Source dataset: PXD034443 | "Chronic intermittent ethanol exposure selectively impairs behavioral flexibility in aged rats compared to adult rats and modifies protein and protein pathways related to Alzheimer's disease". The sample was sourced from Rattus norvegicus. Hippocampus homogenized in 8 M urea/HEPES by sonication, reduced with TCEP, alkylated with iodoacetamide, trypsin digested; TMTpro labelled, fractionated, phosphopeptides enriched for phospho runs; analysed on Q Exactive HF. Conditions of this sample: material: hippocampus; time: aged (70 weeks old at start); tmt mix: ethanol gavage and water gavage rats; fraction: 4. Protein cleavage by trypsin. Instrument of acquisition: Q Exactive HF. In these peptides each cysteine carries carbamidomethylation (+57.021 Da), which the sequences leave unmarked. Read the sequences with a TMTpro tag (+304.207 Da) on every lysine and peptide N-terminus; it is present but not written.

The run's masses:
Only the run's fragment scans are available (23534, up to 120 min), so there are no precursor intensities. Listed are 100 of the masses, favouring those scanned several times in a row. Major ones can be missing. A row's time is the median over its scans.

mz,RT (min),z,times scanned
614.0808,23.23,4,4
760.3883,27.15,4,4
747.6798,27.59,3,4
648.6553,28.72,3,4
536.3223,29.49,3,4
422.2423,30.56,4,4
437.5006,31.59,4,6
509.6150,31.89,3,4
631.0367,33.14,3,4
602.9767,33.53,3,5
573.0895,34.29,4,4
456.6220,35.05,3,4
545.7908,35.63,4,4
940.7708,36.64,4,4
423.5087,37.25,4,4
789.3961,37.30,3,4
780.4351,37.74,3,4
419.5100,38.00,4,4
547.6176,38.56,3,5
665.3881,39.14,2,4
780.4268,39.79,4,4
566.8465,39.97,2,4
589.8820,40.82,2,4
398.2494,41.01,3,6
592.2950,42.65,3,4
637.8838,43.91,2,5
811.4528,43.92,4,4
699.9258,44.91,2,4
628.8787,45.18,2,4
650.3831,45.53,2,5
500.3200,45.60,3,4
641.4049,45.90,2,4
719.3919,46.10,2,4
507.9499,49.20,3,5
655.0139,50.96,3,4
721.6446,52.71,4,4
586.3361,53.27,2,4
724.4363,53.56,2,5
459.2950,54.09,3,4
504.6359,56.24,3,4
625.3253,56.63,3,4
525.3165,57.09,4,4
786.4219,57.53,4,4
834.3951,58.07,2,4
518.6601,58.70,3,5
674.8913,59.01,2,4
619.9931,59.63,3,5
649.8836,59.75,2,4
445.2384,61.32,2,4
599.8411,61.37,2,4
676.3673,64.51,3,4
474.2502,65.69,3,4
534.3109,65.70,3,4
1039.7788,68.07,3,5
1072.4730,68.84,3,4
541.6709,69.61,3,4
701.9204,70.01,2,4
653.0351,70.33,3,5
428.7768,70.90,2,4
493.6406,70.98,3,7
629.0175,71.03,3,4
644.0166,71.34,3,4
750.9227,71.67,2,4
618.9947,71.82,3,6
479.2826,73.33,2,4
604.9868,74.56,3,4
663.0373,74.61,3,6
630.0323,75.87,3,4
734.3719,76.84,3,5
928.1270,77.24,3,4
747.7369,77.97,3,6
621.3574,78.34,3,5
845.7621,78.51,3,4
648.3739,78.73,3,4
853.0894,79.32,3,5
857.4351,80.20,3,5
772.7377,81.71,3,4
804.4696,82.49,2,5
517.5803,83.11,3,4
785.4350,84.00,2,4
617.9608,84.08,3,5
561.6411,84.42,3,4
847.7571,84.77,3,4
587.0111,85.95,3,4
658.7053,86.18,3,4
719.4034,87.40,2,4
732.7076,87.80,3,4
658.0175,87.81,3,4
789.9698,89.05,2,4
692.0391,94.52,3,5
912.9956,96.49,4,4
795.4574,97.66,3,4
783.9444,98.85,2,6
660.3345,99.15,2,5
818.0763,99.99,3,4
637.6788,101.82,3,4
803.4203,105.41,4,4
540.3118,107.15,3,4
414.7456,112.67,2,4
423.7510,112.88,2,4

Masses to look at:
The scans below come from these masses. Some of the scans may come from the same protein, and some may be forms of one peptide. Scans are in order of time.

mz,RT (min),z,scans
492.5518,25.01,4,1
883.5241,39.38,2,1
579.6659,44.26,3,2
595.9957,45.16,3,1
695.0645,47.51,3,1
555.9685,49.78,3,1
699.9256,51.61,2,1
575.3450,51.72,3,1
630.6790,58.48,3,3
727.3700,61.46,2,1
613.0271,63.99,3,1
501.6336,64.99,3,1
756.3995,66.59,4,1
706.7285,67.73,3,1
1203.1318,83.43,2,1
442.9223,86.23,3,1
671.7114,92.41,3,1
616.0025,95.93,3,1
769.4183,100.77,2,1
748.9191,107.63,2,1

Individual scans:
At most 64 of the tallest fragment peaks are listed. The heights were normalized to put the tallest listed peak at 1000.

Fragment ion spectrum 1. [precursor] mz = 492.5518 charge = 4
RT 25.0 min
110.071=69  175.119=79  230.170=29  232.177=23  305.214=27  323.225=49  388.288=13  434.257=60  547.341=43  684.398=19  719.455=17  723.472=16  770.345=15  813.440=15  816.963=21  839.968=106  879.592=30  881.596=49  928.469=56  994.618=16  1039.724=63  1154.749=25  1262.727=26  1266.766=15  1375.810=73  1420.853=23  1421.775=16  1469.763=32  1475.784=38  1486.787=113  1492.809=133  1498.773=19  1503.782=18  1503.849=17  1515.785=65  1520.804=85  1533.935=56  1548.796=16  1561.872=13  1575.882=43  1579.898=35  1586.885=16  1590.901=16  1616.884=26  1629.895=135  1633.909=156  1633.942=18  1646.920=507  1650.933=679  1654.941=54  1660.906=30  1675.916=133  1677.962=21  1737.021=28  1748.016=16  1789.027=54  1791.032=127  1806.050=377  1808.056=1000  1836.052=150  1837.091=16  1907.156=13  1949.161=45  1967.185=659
Proposed sequence: ELHEDKKR (fairly confident)
Protein: GRIP1-associated protein 1 (Gripap1, Q9JHZ4)
Interpreted peaks: 110.071: immonium H, 175.119: y1, 305.214: cleaved tag, 434.257: b1, 547.341: b2, 684.398: b3, 813.440: b4, 928.469: b5, 1039.724: y3, 1154.749: y4, 1266.766: y5-NH3, 1420.853: y6, 1533.935: y7, 1967.185: parent

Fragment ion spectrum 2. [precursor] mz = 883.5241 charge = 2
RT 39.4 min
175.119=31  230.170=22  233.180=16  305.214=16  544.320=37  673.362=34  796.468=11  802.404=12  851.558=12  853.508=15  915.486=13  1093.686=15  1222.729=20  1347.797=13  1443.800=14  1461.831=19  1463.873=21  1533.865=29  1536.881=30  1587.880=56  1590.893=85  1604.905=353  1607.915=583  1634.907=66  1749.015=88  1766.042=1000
Proposed sequence: NKIEELQQR (fairly confident)
Protein: GRIP1-associated protein 1 (Gripap1, Q9JHZ4)
Interpreted peaks: 175.119: y1, 305.214: cleaved tag, 544.320: y4, 673.362: y5, 796.468: b8 2+, 802.404: y6, 851.558: b2, 915.486: y7, 1093.686: b4, 1222.729: b5, 1347.797: y8, 1463.873: b7, 1766.042: parent

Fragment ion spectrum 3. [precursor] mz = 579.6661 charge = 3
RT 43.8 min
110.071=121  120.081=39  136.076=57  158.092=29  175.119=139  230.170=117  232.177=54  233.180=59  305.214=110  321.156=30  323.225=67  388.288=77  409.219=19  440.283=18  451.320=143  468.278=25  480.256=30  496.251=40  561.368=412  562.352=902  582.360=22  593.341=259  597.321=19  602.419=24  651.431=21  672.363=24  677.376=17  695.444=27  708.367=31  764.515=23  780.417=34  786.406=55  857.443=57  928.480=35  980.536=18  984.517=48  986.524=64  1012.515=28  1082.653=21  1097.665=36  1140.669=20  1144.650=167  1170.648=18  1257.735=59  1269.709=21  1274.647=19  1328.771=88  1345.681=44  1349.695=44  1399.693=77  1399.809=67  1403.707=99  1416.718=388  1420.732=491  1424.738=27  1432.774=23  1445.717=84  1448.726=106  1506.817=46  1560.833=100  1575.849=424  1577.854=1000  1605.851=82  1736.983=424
Proposed sequence: YEKDIAAYR (fairly confident)
Protein: High mobility group protein B1 (Hmgb1, P63159) (or a close relative)
Interpreted peaks: 136.076: immonium Y, 158.092: y1-NH3, 175.119: y1, 305.214: cleaved tag, 321.156: y2-NH3, 409.219: y3, 440.283: a1, 468.278: b1, 480.256: y4, 593.341: y5, 597.321: b2, 708.367: y6, 1140.669: y7, 1144.650: b4, 1257.735: b5, 1269.709: y8, 1328.771: b6, 1399.809: b7, 1736.983: parent

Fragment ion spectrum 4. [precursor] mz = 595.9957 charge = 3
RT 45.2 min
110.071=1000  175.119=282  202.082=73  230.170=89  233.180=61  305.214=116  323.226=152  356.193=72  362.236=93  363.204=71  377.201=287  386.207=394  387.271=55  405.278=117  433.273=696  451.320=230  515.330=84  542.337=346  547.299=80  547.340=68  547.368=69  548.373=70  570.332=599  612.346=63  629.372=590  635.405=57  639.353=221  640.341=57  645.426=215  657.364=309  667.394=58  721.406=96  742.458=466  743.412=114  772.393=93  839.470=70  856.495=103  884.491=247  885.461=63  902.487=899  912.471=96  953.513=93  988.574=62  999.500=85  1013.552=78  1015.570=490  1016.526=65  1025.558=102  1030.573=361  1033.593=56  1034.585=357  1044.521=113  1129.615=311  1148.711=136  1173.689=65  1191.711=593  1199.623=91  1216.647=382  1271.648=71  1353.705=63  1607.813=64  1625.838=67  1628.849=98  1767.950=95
Proposed sequence: GAHSNLCINQIVR (confident)
Protein: Isovaleryl-CoA dehydrogenase, mitochondrial (Ivd, P12007)
Interpreted peaks: 110.071: immonium H, 175.119: y1, 202.082: int(SN), 305.214: cleaved tag, 356.193: int(INQ), 362.236: b1, 377.201: b5-H2O 2+, 386.207: b5 2+, 387.271: y3, 405.278: a2, 433.273: b2, 515.330: y4, 542.337: a3, 570.332: b3, 612.346: y5-NH3, 629.372: y5, 639.353: b4-H2O, 657.364: b4, 742.458: y6, 856.495: a6, 884.491: b6, 885.461: y7-NH3, 902.487: y7, 1015.570: y8, 1016.526: a7, 1044.521: b7, 1129.615: y9, 1199.623: y10-NH3, 1216.647: y10, 1271.648: b9, 1353.705: y11

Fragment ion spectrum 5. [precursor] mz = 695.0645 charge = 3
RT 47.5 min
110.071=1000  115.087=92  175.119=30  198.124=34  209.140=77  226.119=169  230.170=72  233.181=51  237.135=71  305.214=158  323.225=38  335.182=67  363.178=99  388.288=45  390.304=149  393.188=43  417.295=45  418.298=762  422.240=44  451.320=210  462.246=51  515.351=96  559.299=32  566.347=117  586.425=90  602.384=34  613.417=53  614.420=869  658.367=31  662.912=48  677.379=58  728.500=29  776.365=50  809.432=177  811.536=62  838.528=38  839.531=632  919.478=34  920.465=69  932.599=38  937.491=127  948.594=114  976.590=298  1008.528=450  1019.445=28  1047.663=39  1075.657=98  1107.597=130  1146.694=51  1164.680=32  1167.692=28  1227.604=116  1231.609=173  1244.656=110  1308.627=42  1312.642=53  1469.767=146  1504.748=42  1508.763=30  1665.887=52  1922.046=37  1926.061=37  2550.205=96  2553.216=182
Proposed sequence: IPVPQHVAQDQDK (confident)
Protein: leucine--tRNA ligase (Lars2, A0A8I5ZU78)
Interpreted peaks: 110.071: immonium H, 198.124: int(PQ-CO), 209.140: int(HV-CO), 226.119: int(PQ), 237.135: int(HV), 305.214: cleaved tag, 363.178: int(PQH), 390.304: a1, 418.298: b1, 422.240: int(PVPQ), 451.320: y1, 462.246: int(VPQH), 515.351: b2, 559.299: int(PVPQH), 566.347: y2, 586.425: a3, 614.420: b3, 658.367: int(PVPQHV), 677.379: y3-NH3, 809.432: y4, 811.536: a5, 839.531: b5, 919.478: y5-H2O, 920.465: y5-NH3, 937.491: y5, 948.594: a6, 976.590: b6, 1008.528: y6, 1047.663: a7, 1075.657: b7, 1107.597: y7, 1146.694: b8, 1244.656: y8, 1469.767: y10, 1665.887: y12

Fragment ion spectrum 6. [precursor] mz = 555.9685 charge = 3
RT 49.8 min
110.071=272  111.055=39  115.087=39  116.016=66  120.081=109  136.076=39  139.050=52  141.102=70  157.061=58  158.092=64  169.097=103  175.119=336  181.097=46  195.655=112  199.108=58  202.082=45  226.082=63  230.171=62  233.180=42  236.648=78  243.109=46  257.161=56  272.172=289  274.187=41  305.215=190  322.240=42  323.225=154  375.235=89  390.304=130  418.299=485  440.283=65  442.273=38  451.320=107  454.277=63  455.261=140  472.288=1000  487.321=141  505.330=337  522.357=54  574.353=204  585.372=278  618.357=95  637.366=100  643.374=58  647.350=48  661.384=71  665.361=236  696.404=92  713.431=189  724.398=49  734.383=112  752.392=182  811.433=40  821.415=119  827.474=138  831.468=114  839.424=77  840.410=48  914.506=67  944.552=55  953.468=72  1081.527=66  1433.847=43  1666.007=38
Proposed sequence: ISCSSNQLPTVR (confident)
Protein: Collagen alpha-3(VI) chain (Col6a3, A0A8I6AHL9)
Interpreted peaks: 158.092: y1-NH3, 175.119: y1, 181.097: int(PT-H2O), 199.108: int(PT), 202.082: int(SN), 236.648: y4 2+, 243.109: int(NQ), 257.161: y2-NH3, 274.187: y2, 305.215: cleaved tag, 375.235: y3, 390.304: a1, 418.299: b1, 454.277: y4-H2O, 455.261: y4-NH3, 472.288: y4, 487.321: b2-H2O, 505.330: b2, 585.372: y5, 637.366: a3, 647.350: b3-H2O, 665.361: b3, 696.404: y6-NH3, 713.431: y6, 724.398: a4, 734.383: b4-H2O, 752.392: b4, 811.433: a5, 821.415: b5-H2O, 827.474: y7, 839.424: b5, 914.506: y8, 953.468: b6, 1081.527: b7

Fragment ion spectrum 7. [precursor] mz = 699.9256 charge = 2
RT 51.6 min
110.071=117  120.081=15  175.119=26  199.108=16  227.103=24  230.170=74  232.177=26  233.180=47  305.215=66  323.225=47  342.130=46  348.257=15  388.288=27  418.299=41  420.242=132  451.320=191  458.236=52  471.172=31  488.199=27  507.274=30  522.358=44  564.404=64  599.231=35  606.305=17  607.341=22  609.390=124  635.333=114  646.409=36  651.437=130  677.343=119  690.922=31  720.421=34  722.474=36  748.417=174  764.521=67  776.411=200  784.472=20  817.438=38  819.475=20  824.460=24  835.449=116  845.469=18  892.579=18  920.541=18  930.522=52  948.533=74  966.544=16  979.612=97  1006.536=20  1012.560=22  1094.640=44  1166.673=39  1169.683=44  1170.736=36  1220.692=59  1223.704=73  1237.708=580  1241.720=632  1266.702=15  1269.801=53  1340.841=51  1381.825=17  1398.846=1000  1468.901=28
Proposed sequence: N[Deamidated]SQLSLK (confident)
Protein: WAS/WASL-interacting protein family member 3 (Wipf3, Q9Z0G8) (or a close relative)
Interpreted peaks: 305.215: cleaved tag, 420.242: b1, 451.320: y1, 507.274: b2, 564.404: y2, 607.341: a3, 635.333: b3, 651.437: y3, 690.922: parent-H2O 2+, 720.421: a4, 748.417: b4, 764.521: y4, 817.438: b5-H2O, 835.449: b5, 892.579: y5, 920.541: a6, 930.522: b6-H2O, 948.533: b6, 979.612: y6, 1398.846: parent

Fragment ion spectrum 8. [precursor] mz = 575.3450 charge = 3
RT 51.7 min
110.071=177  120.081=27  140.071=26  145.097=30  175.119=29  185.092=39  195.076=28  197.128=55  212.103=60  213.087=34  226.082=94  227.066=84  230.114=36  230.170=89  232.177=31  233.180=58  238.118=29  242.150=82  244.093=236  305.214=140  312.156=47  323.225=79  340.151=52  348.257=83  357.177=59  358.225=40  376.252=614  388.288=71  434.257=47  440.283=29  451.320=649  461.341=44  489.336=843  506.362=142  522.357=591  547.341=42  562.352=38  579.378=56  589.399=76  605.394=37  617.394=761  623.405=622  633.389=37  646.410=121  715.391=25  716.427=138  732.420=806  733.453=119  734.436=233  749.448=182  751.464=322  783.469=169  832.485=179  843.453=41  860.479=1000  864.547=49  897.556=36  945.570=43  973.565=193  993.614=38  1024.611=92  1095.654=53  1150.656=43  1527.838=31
Proposed sequence: ALQDQIQTAK (confident)
Protein: a variant or close relative of GRIP1-associated protein 1 (Gripap1, Q9JHZ4)
Interpreted peaks: 212.103: int(QT-H2O), 230.114: int(QT), 242.150: int(LQ), 244.093: int(QD), 305.214: cleaved tag, 348.257: a1, 357.177: int(LQD), 376.252: b1, 451.320: y1, 461.341: a2, 489.336: b2, 522.357: y2, 589.399: a3, 605.394: y3-H2O, 617.394: b3, 623.405: y3, 715.391: b4-NH3, 732.420: b4, 733.453: y4-H2O, 734.436: y4-NH3, 751.464: y4, 832.485: a5, 843.453: b5-NH3, 860.479: b5, 864.547: y5, 945.570: a6, 973.565: b6

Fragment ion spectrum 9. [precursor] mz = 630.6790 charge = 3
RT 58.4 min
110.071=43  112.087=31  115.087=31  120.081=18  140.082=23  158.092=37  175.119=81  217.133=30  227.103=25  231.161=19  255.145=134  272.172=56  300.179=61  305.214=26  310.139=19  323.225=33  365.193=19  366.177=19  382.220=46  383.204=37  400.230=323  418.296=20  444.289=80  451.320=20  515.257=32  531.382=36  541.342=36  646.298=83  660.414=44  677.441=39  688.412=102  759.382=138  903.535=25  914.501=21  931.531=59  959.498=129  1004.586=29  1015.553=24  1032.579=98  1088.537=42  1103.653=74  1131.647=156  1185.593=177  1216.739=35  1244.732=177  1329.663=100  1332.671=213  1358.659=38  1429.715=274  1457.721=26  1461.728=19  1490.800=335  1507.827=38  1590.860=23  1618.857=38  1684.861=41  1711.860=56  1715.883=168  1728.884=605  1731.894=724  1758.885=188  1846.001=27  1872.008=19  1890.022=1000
Proposed sequence: RPFPETVLMDQPR (confident)
Protein: T-complex 11 like 1 (Tcp11l1, A0A8I5ZPS2)
Interpreted peaks: 112.087: immonium R-NH3, 120.081: immonium F, 158.092: y1-NH3, 175.119: y1, 227.103: int(PE), 231.161: b1 2+, 255.145: y2-NH3, 272.172: y2, 305.214: cleaved tag, 382.220: y3-H2O, 383.204: y3-NH3, 400.230: y3, 515.257: y4, 541.342: b2-NH3, 646.298: y5, 677.441: a3, 688.412: b3-NH3, 759.382: y6, 903.535: a5, 914.501: b5-NH3, 931.531: b5, 959.498: y8, 1004.586: a6, 1015.553: b6-NH3, 1032.579: b6, 1088.537: y9, 1103.653: a7, 1131.647: b7, 1185.593: y10, 1216.739: a8, 1244.732: b8, 1332.671: y11, 1429.715: y12, 1490.800: b10, 1590.860: a11, 1618.857: b11, 1890.022: parent

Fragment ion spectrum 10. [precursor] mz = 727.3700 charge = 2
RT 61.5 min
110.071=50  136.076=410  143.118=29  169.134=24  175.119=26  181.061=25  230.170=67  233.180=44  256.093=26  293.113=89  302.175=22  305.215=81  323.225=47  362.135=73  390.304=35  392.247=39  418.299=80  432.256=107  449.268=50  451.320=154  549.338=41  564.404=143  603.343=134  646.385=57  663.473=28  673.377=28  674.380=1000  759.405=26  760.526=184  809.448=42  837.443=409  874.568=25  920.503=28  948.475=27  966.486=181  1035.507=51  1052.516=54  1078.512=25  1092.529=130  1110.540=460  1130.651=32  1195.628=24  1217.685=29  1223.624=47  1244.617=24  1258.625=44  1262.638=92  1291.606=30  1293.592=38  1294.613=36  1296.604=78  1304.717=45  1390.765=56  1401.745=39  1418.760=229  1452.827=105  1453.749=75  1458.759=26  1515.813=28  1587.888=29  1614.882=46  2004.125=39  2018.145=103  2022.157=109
Proposed sequence: no peptide assigned

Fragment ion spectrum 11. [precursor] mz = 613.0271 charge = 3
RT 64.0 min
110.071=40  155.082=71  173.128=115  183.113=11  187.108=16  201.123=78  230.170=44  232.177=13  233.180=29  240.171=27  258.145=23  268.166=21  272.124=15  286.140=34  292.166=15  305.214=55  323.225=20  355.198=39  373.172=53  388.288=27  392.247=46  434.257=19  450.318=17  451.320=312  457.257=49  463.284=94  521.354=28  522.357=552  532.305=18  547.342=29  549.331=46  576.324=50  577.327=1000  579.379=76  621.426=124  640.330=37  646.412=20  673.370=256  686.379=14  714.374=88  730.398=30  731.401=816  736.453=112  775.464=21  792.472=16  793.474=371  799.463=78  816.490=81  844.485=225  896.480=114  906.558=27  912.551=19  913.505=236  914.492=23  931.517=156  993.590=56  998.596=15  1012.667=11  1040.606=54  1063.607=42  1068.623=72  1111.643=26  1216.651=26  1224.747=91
Proposed sequence: SANPGISIGDVAK (confident)
Protein: a variant or close relative of High mobility group protein B1 (Hmgb1, P63159)
Interpreted peaks: 155.082: int(PG), 173.128: int(IS-CO), 183.113: int(IS-H2O), 201.123: int(IS), 258.145: int(GIS), 268.166: int(PGI), 272.124: int(GDV), 286.140: int(IGD), 305.214: cleaved tag, 355.198: int(PGIS), 373.172: int(SIGD), 392.247: b1, 451.320: y1, 463.284: b2, 522.357: y2, 549.331: a3, 577.327: b3, 621.426: y3, 714.374: b5-NH3, 731.401: b5, 736.453: y4, 775.464: y5-H2O, 793.474: y5, 816.490: a6, 844.485: b6, 906.558: y6, 913.505: b7-H2O, 914.492: b7-NH3, 931.517: b7, 993.590: y7, 1216.651: b10

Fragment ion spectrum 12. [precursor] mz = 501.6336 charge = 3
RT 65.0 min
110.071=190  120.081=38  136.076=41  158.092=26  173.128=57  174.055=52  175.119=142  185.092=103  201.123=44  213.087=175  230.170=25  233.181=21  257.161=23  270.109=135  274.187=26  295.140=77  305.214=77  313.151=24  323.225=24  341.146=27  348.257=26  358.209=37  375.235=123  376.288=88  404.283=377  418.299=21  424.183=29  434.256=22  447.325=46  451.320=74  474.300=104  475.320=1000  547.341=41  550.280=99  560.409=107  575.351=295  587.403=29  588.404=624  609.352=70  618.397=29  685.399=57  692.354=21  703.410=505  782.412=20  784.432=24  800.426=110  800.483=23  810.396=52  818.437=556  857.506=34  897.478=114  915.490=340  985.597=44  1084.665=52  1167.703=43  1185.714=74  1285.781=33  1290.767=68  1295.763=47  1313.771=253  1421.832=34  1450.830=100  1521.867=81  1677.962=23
Proposed sequence: VALPDGATVTVR (confident)
Protein: Sorting nexin-27 (Snx27, Q8K4V4)
Interpreted peaks: 158.092: y1-NH3, 173.128: int(TV-CO), 175.119: y1, 185.092: int(PD-CO), 201.123: int(TV), 213.087: int(PD), 257.161: y2-NH3, 270.109: int(PDG), 274.187: y2, 305.214: cleaved tag, 341.146: int(PDGA), 358.209: y3-NH3, 375.235: y3, 376.288: a1, 404.283: b1, 447.325: a2, 474.300: y4, 475.320: b2, 560.409: a3, 575.351: y5, 588.404: b3, 685.399: y7-H2O, 703.410: y7, 800.426: y8-H2O, 800.483: b5, 818.437: y8, 857.506: b6, 897.478: y9-H2O, 915.490: y9

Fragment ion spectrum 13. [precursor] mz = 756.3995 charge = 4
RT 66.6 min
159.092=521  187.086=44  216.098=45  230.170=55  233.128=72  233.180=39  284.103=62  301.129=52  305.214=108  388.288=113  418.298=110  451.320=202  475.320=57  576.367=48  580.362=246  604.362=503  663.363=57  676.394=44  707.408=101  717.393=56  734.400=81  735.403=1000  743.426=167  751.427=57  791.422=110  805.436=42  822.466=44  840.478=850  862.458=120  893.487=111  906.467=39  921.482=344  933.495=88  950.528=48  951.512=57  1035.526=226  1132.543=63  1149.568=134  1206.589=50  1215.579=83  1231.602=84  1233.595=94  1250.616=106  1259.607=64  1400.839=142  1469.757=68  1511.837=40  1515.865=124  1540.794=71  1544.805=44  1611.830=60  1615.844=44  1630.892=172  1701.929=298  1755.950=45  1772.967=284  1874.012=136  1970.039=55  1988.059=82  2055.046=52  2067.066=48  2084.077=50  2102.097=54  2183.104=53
Proposed sequence: LGEMWNNTAADDKQPYEK (confident)
Protein: High mobility group protein B1 (Hmgb1, P63159)
Interpreted peaks: 159.092: immonium W, 216.098: int(NT), 301.129: int(WN), 305.214: cleaved tag, 418.298: b1, 451.320: y1, 475.320: b2, 576.367: a3, 580.362: y2, 604.362: b3, 663.363: y12 3+, 676.394: int(DKQ), 707.408: a4, 717.393: b4-H2O, 734.400: int(ADDK), 735.403: b4, 743.426: y3, 791.422: int(DDKQ), 822.466: y4-H2O, 840.478: y4, 893.487: a5, 921.482: b5, 950.528: y5-H2O, 951.512: y5-NH3, 1035.526: b6, 1132.543: b7-NH3, 1149.568: b7, 1233.595: b8-NH3, 1250.616: b8, 1400.839: y6, 1515.865: y7, 1630.892: y8, 1701.929: y9, 1755.950: y10-NH3, 1772.967: y10, 1874.012: y11, 1970.039: y12-H2O, 1988.059: y12, 2055.046: b13, 2084.077: y13-H2O, 2102.097: y13, 2183.104: b14

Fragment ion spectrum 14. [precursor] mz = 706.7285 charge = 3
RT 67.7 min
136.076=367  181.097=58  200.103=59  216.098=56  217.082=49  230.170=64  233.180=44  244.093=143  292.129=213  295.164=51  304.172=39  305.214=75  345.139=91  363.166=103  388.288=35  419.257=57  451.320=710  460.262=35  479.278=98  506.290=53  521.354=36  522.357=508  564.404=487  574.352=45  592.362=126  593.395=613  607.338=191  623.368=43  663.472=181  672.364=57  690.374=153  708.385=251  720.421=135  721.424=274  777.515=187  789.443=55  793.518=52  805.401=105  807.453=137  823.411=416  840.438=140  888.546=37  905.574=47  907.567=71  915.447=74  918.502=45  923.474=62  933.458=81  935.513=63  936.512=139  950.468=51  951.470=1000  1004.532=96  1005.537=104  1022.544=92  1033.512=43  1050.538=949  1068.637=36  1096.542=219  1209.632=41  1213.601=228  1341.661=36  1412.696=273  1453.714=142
Proposed sequence: NSTTDQVYQAIAAK (confident)
Protein: Sorting nexin-27 (Snx27, Q8K4V4)
Interpreted peaks: 136.076: immonium Y, 200.103: int(QA), 216.098: int(DQ-CO), 217.082: int(TD), 244.093: int(DQ), 292.129: int(YQ), 305.214: cleaved tag, 345.139: int(TDQ), 363.166: int(YQA), 419.257: b1, 451.320: y1, 506.290: b2, 522.357: y2, 593.395: y3, 607.338: b3, 690.374: b4-H2O, 708.385: b4, 777.515: y5, 805.401: b5-H2O, 823.411: b5, 888.546: y6-NH3, 905.574: y6, 923.474: a6, 933.458: b6-H2O, 951.470: b6, 1022.544: a7, 1033.512: b7-NH3, 1050.538: b7, 1068.637: y7, 1213.601: b8, 1341.661: b9, 1412.696: b10

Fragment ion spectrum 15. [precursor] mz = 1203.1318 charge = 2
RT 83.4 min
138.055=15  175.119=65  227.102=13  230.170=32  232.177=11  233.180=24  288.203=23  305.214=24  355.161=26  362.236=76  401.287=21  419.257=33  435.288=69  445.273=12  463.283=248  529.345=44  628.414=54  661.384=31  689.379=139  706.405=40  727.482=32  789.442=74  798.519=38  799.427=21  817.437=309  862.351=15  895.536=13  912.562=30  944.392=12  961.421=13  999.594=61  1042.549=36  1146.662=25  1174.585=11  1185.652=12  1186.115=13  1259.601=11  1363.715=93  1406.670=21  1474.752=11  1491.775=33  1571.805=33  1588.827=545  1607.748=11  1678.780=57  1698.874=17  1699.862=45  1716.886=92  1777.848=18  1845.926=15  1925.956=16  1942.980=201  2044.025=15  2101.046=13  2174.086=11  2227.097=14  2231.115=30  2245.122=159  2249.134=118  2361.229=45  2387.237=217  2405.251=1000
Proposed sequence: GTPEQPQCGFSNAVVQILR (confident)
Protein: Glutaredoxin-related protein 5, mitochondrial (Glrx5, D4ADD7)
Interpreted peaks: 175.119: y1, 227.102: int(PE), 288.203: y2, 305.214: cleaved tag, 355.161: int(PEQ), 362.236: b1, 401.287: y3, 435.288: a2, 445.273: b2-H2O, 463.283: b2, 529.345: y4, 628.414: y5, 661.384: a4, 689.379: b4, 727.482: y6, 789.442: a5, 798.519: y7, 799.427: b5-H2O, 817.437: b5, 895.536: y8-NH3, 912.562: y8, 999.594: y9, 1042.549: b7, 1146.662: y10, 1259.601: b9, 1363.715: y12, 1406.670: b10, 1474.752: y13-NH3, 1491.775: y13, 1571.805: y14-NH3, 1588.827: y14, 1607.748: b12, 1678.780: b13, 1698.874: y15-H2O, 1699.862: y15-NH3, 1716.886: y15, 1777.848: b14, 1845.926: y16, 1925.956: y17-NH3, 1942.980: y17, 2044.025: y18, 2101.046: b17-NH3, 2405.251: parent

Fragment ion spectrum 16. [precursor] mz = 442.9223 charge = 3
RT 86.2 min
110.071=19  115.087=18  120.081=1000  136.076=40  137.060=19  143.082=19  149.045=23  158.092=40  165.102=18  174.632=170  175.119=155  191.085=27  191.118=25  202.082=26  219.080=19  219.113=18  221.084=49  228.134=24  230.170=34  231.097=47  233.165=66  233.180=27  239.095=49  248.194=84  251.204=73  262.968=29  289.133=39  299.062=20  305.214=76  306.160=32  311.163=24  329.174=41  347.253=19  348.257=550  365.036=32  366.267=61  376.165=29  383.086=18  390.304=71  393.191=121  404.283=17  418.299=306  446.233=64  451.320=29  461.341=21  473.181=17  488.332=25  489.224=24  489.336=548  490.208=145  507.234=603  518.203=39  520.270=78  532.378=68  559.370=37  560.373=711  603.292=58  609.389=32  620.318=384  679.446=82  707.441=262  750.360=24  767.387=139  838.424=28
Proposed sequence: LAAFLNSMR (confident)
Protein: Fatty-acid amide hydrolase 1 (Faah, P97612)
Interpreted peaks: 115.087: int(AA-CO), 120.081: immonium F, 143.082: int(AA), 158.092: y1-NH3, 175.119: y1, 191.085: int(SM-CO), 191.118: int(AF-CO), 202.082: int(NS), 219.080: int(SM), 219.113: int(AF), 228.134: int(LN), 289.133: y2-NH3, 305.214: cleaved tag, 306.160: y2, 376.165: y3-NH3, 390.304: a1, 393.191: y3, 418.299: b1, 446.233: y8-H2O 2+, 461.341: a2, 489.224: y4-H2O, 489.336: b2, 490.208: y4-NH3, 507.234: y4, 532.378: a3, 560.373: b3, 603.292: y5-NH3, 620.318: y5, 679.446: a4, 707.441: b4, 750.360: y6-NH3, 767.387: y6, 838.424: y7

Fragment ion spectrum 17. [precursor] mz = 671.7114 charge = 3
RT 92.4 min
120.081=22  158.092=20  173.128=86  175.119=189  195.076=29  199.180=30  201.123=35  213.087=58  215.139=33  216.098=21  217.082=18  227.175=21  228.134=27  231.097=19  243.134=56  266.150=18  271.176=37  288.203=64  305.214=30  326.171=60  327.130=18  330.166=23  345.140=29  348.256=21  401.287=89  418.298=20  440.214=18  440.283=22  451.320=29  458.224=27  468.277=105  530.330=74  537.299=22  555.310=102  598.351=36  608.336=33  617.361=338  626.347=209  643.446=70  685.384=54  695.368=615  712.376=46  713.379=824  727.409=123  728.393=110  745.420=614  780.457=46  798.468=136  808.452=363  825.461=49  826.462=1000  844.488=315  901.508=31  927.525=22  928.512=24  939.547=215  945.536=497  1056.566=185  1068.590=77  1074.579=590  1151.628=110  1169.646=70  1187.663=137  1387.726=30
Proposed sequence: YSASLIETVQSEIIR (confident)
Protein: Mitochondrial outer membrane protein SLC25A46 (Slc25a46, Q5EB62)
Interpreted peaks: 158.092: y1-NH3, 173.128: int(SL-CO), 175.119: y1, 199.180: int(LI-CO), 201.123: int(SL), 213.087: int(ET-H2O), 215.139: int(IE-CO), 216.098: int(QS), 217.082: int(SE), 227.175: int(LI), 228.134: int(VQ), 231.097: int(ET), 243.134: int(IE), 271.176: y2-NH3, 288.203: y2, 305.214: cleaved tag, 327.130: int(QSE-H2O), 330.166: int(ETV), 345.140: int(QSE), 401.287: y3, 440.283: a1, 458.224: int(ETVQ), 468.277: b1, 530.330: y4, 537.299: b2-H2O, 555.310: b2, 598.351: a3, 608.336: b3-H2O, 617.361: y5, 626.347: b3, 685.384: y12-H2O 2+, 695.368: b4-H2O, 713.379: b4, 727.409: y6-H2O, 728.393: y6-NH3, 745.420: y6, 798.468: a5, 808.452: b5-H2O, 826.462: b5, 844.488: y7, 927.525: y8-H2O, 928.512: y8-NH3, 939.547: b6, 945.536: y8, 1056.566: y9-H2O, 1068.590: b7, 1074.579: y9, 1151.628: b8-H2O, 1169.646: b8, 1187.663: y10

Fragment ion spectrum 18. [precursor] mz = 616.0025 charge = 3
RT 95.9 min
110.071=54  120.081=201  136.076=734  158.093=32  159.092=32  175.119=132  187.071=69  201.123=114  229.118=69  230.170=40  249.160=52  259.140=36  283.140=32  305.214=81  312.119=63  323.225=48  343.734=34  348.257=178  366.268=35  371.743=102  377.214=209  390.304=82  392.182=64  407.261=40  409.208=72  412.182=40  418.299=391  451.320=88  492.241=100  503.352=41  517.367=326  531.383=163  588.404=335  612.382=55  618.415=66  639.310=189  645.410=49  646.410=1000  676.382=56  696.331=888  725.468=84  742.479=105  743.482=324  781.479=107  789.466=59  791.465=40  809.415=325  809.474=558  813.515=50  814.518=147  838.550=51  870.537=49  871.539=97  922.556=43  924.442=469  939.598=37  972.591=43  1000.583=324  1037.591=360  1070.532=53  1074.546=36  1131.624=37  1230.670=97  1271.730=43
Proposed sequence: LVEYLDIGFDTTR (confident)
Protein: Collagen alpha-3(VI) chain (Col6a3, A0A8I6AHL9)
Interpreted peaks: 120.081: immonium F, 136.076: immonium Y, 158.093: y1-NH3, 175.119: y1, 201.123: int(VE-CO), 229.118: int(VE), 259.140: y2-NH3, 305.214: cleaved tag, 377.214: y3, 390.304: a1, 392.182: int(VEY), 418.299: b1, 492.241: y4, 517.367: b2, 618.415: a3, 639.310: y5, 646.410: b3, 696.331: y6, 781.479: a4, 791.465: b4-H2O, 809.415: y7, 809.474: b4, 922.556: b5, 924.442: y8, 1037.591: b6

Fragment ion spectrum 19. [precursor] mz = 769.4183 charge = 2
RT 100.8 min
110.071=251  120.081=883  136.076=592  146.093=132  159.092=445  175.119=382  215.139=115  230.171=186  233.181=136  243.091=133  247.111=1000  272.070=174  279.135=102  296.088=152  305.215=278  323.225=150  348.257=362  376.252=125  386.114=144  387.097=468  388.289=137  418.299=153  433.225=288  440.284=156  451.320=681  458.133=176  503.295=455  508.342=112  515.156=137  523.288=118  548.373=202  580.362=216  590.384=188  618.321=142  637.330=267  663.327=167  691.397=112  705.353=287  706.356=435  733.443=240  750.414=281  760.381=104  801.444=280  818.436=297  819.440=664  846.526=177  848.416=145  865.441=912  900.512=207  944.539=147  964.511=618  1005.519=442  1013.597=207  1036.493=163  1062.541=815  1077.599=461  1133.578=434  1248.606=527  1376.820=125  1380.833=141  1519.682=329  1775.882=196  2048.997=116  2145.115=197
Proposed sequence: AM[Oxidation]NLDVLLTPM (confident)
Protein: Fatty-acid amide hydrolase 1 (Faah, P97612)
Interpreted peaks: 247.111: y2, 305.215: cleaved tag, 348.257: a1, 376.252: b1, 523.288: b2, 637.330: b3, 750.414: b4, 801.444: b5-CH4SO, 848.416: b5-NH3, 865.441: b5, 900.512: b6-CH4SO, 964.511: b6, 1013.597: b7-CH4SO, 1077.599: b7

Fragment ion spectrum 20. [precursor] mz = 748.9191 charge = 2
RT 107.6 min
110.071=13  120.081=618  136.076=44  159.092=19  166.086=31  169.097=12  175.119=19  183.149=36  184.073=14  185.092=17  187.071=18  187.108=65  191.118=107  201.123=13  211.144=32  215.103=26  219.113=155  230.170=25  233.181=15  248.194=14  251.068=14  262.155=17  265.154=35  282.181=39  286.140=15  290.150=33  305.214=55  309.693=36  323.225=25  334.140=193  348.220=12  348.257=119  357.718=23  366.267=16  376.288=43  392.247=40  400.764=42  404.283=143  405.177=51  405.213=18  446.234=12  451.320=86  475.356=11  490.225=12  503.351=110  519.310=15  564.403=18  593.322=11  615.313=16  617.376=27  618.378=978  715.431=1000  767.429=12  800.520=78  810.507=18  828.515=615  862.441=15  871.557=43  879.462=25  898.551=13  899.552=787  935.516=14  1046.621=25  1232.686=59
Proposed sequence: VVDPLAFADVF (confident)
Protein: Hyaluronan and proteoglycan link protein 4 (Hapln4, A0ABK0LGA2)
Interpreted peaks: 120.081: immonium F, 166.086: y1, 183.149: int(PL-CO), 187.071: int(AD), 187.108: int(VD-CO), 191.118: int(AF-CO), 211.144: int(PL), 215.103: int(VD), 219.113: int(AF), 265.154: y2, 282.181: int(PLA), 286.140: int(ADV), 290.150: int(AFA), 305.214: cleaved tag, 334.140: int(FAD), 376.288: a1, 404.283: b1, 405.177: int(AFAD), 475.356: a2, 503.351: b2, 615.313: int(PLAFAD), 618.378: b3, 715.431: b4, 800.520: a5, 810.507: b5-H2O, 828.515: b5, 871.557: a6, 879.462: y8, 899.552: b6, 1046.621: b7, 1232.686: b9

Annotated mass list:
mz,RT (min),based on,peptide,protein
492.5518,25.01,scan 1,ELHEDKKR,Gripap1
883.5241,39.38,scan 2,NKIEELQQR,Gripap1
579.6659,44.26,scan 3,YEKDIAAYR,Hmgb1 (or a close relative)
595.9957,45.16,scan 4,GAHSNLCINQIVR,Ivd
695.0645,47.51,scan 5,IPVPQHVAQDQDK,Lars2
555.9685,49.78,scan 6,ISCSSNQLPTVR,Col6a3
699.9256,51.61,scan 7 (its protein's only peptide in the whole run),N[Deamidated]SQLSLK,Wipf3 (or a close relative) (rests on one peptide)
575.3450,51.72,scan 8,ALQDQIQTAK,a variant or close relative of Gripap1
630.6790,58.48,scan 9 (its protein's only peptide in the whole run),RPFPETVLMDQPR,Tcp11l1 (rests on one peptide)
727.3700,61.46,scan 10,unknown,-
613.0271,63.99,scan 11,SANPGISIGDVAK,a variant or close relative of Hmgb1
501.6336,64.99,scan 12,VALPDGATVTVR,Snx27
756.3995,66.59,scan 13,LGEMWNNTAADDKQPYEK,Hmgb1
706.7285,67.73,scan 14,NSTTDQVYQAIAAK,Snx27
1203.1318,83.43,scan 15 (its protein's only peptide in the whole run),GTPEQPQCGFSNAVVQILR,Glrx5 (rests on one peptide)
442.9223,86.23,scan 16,LAAFLNSMR,Faah
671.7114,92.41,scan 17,YSASLIETVQSEIIR,Slc25a46
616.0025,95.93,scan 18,LVEYLDIGFDTTR,Col6a3
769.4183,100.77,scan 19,AM[Oxidation]NLDVLLTPM,Faah
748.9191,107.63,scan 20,VVDPLAFADVF,Hapln4

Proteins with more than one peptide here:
- Scans 1, 2 and 8: 3 peptides of GRIP1-associated protein 1 (Gripap1, Q9JHZ4) or of its close relatives.
- Scans 3, 11 and 13: 3 peptides of High mobility group protein B1 (Hmgb1, P63159) or of its close relatives.
- Scans 6 and 18: 2 peptides of Collagen alpha-3(VI) chain (Col6a3, A0A8I6AHL9). These scans cover residues 1256-1268 and 1872-1883 of its 3316 residues.
- Scans 12 and 14: 2 peptides of Sorting nexin-27 (Snx27, Q8K4V4). These scans cover residues 277-288 and 292-305 of its 539 residues.
- Scans 16 and 19: 2 peptides of Fatty-acid amide hydrolase 1 (Faah, P97612). These scans cover residues 429-437 and 464-474 of its 579 residues.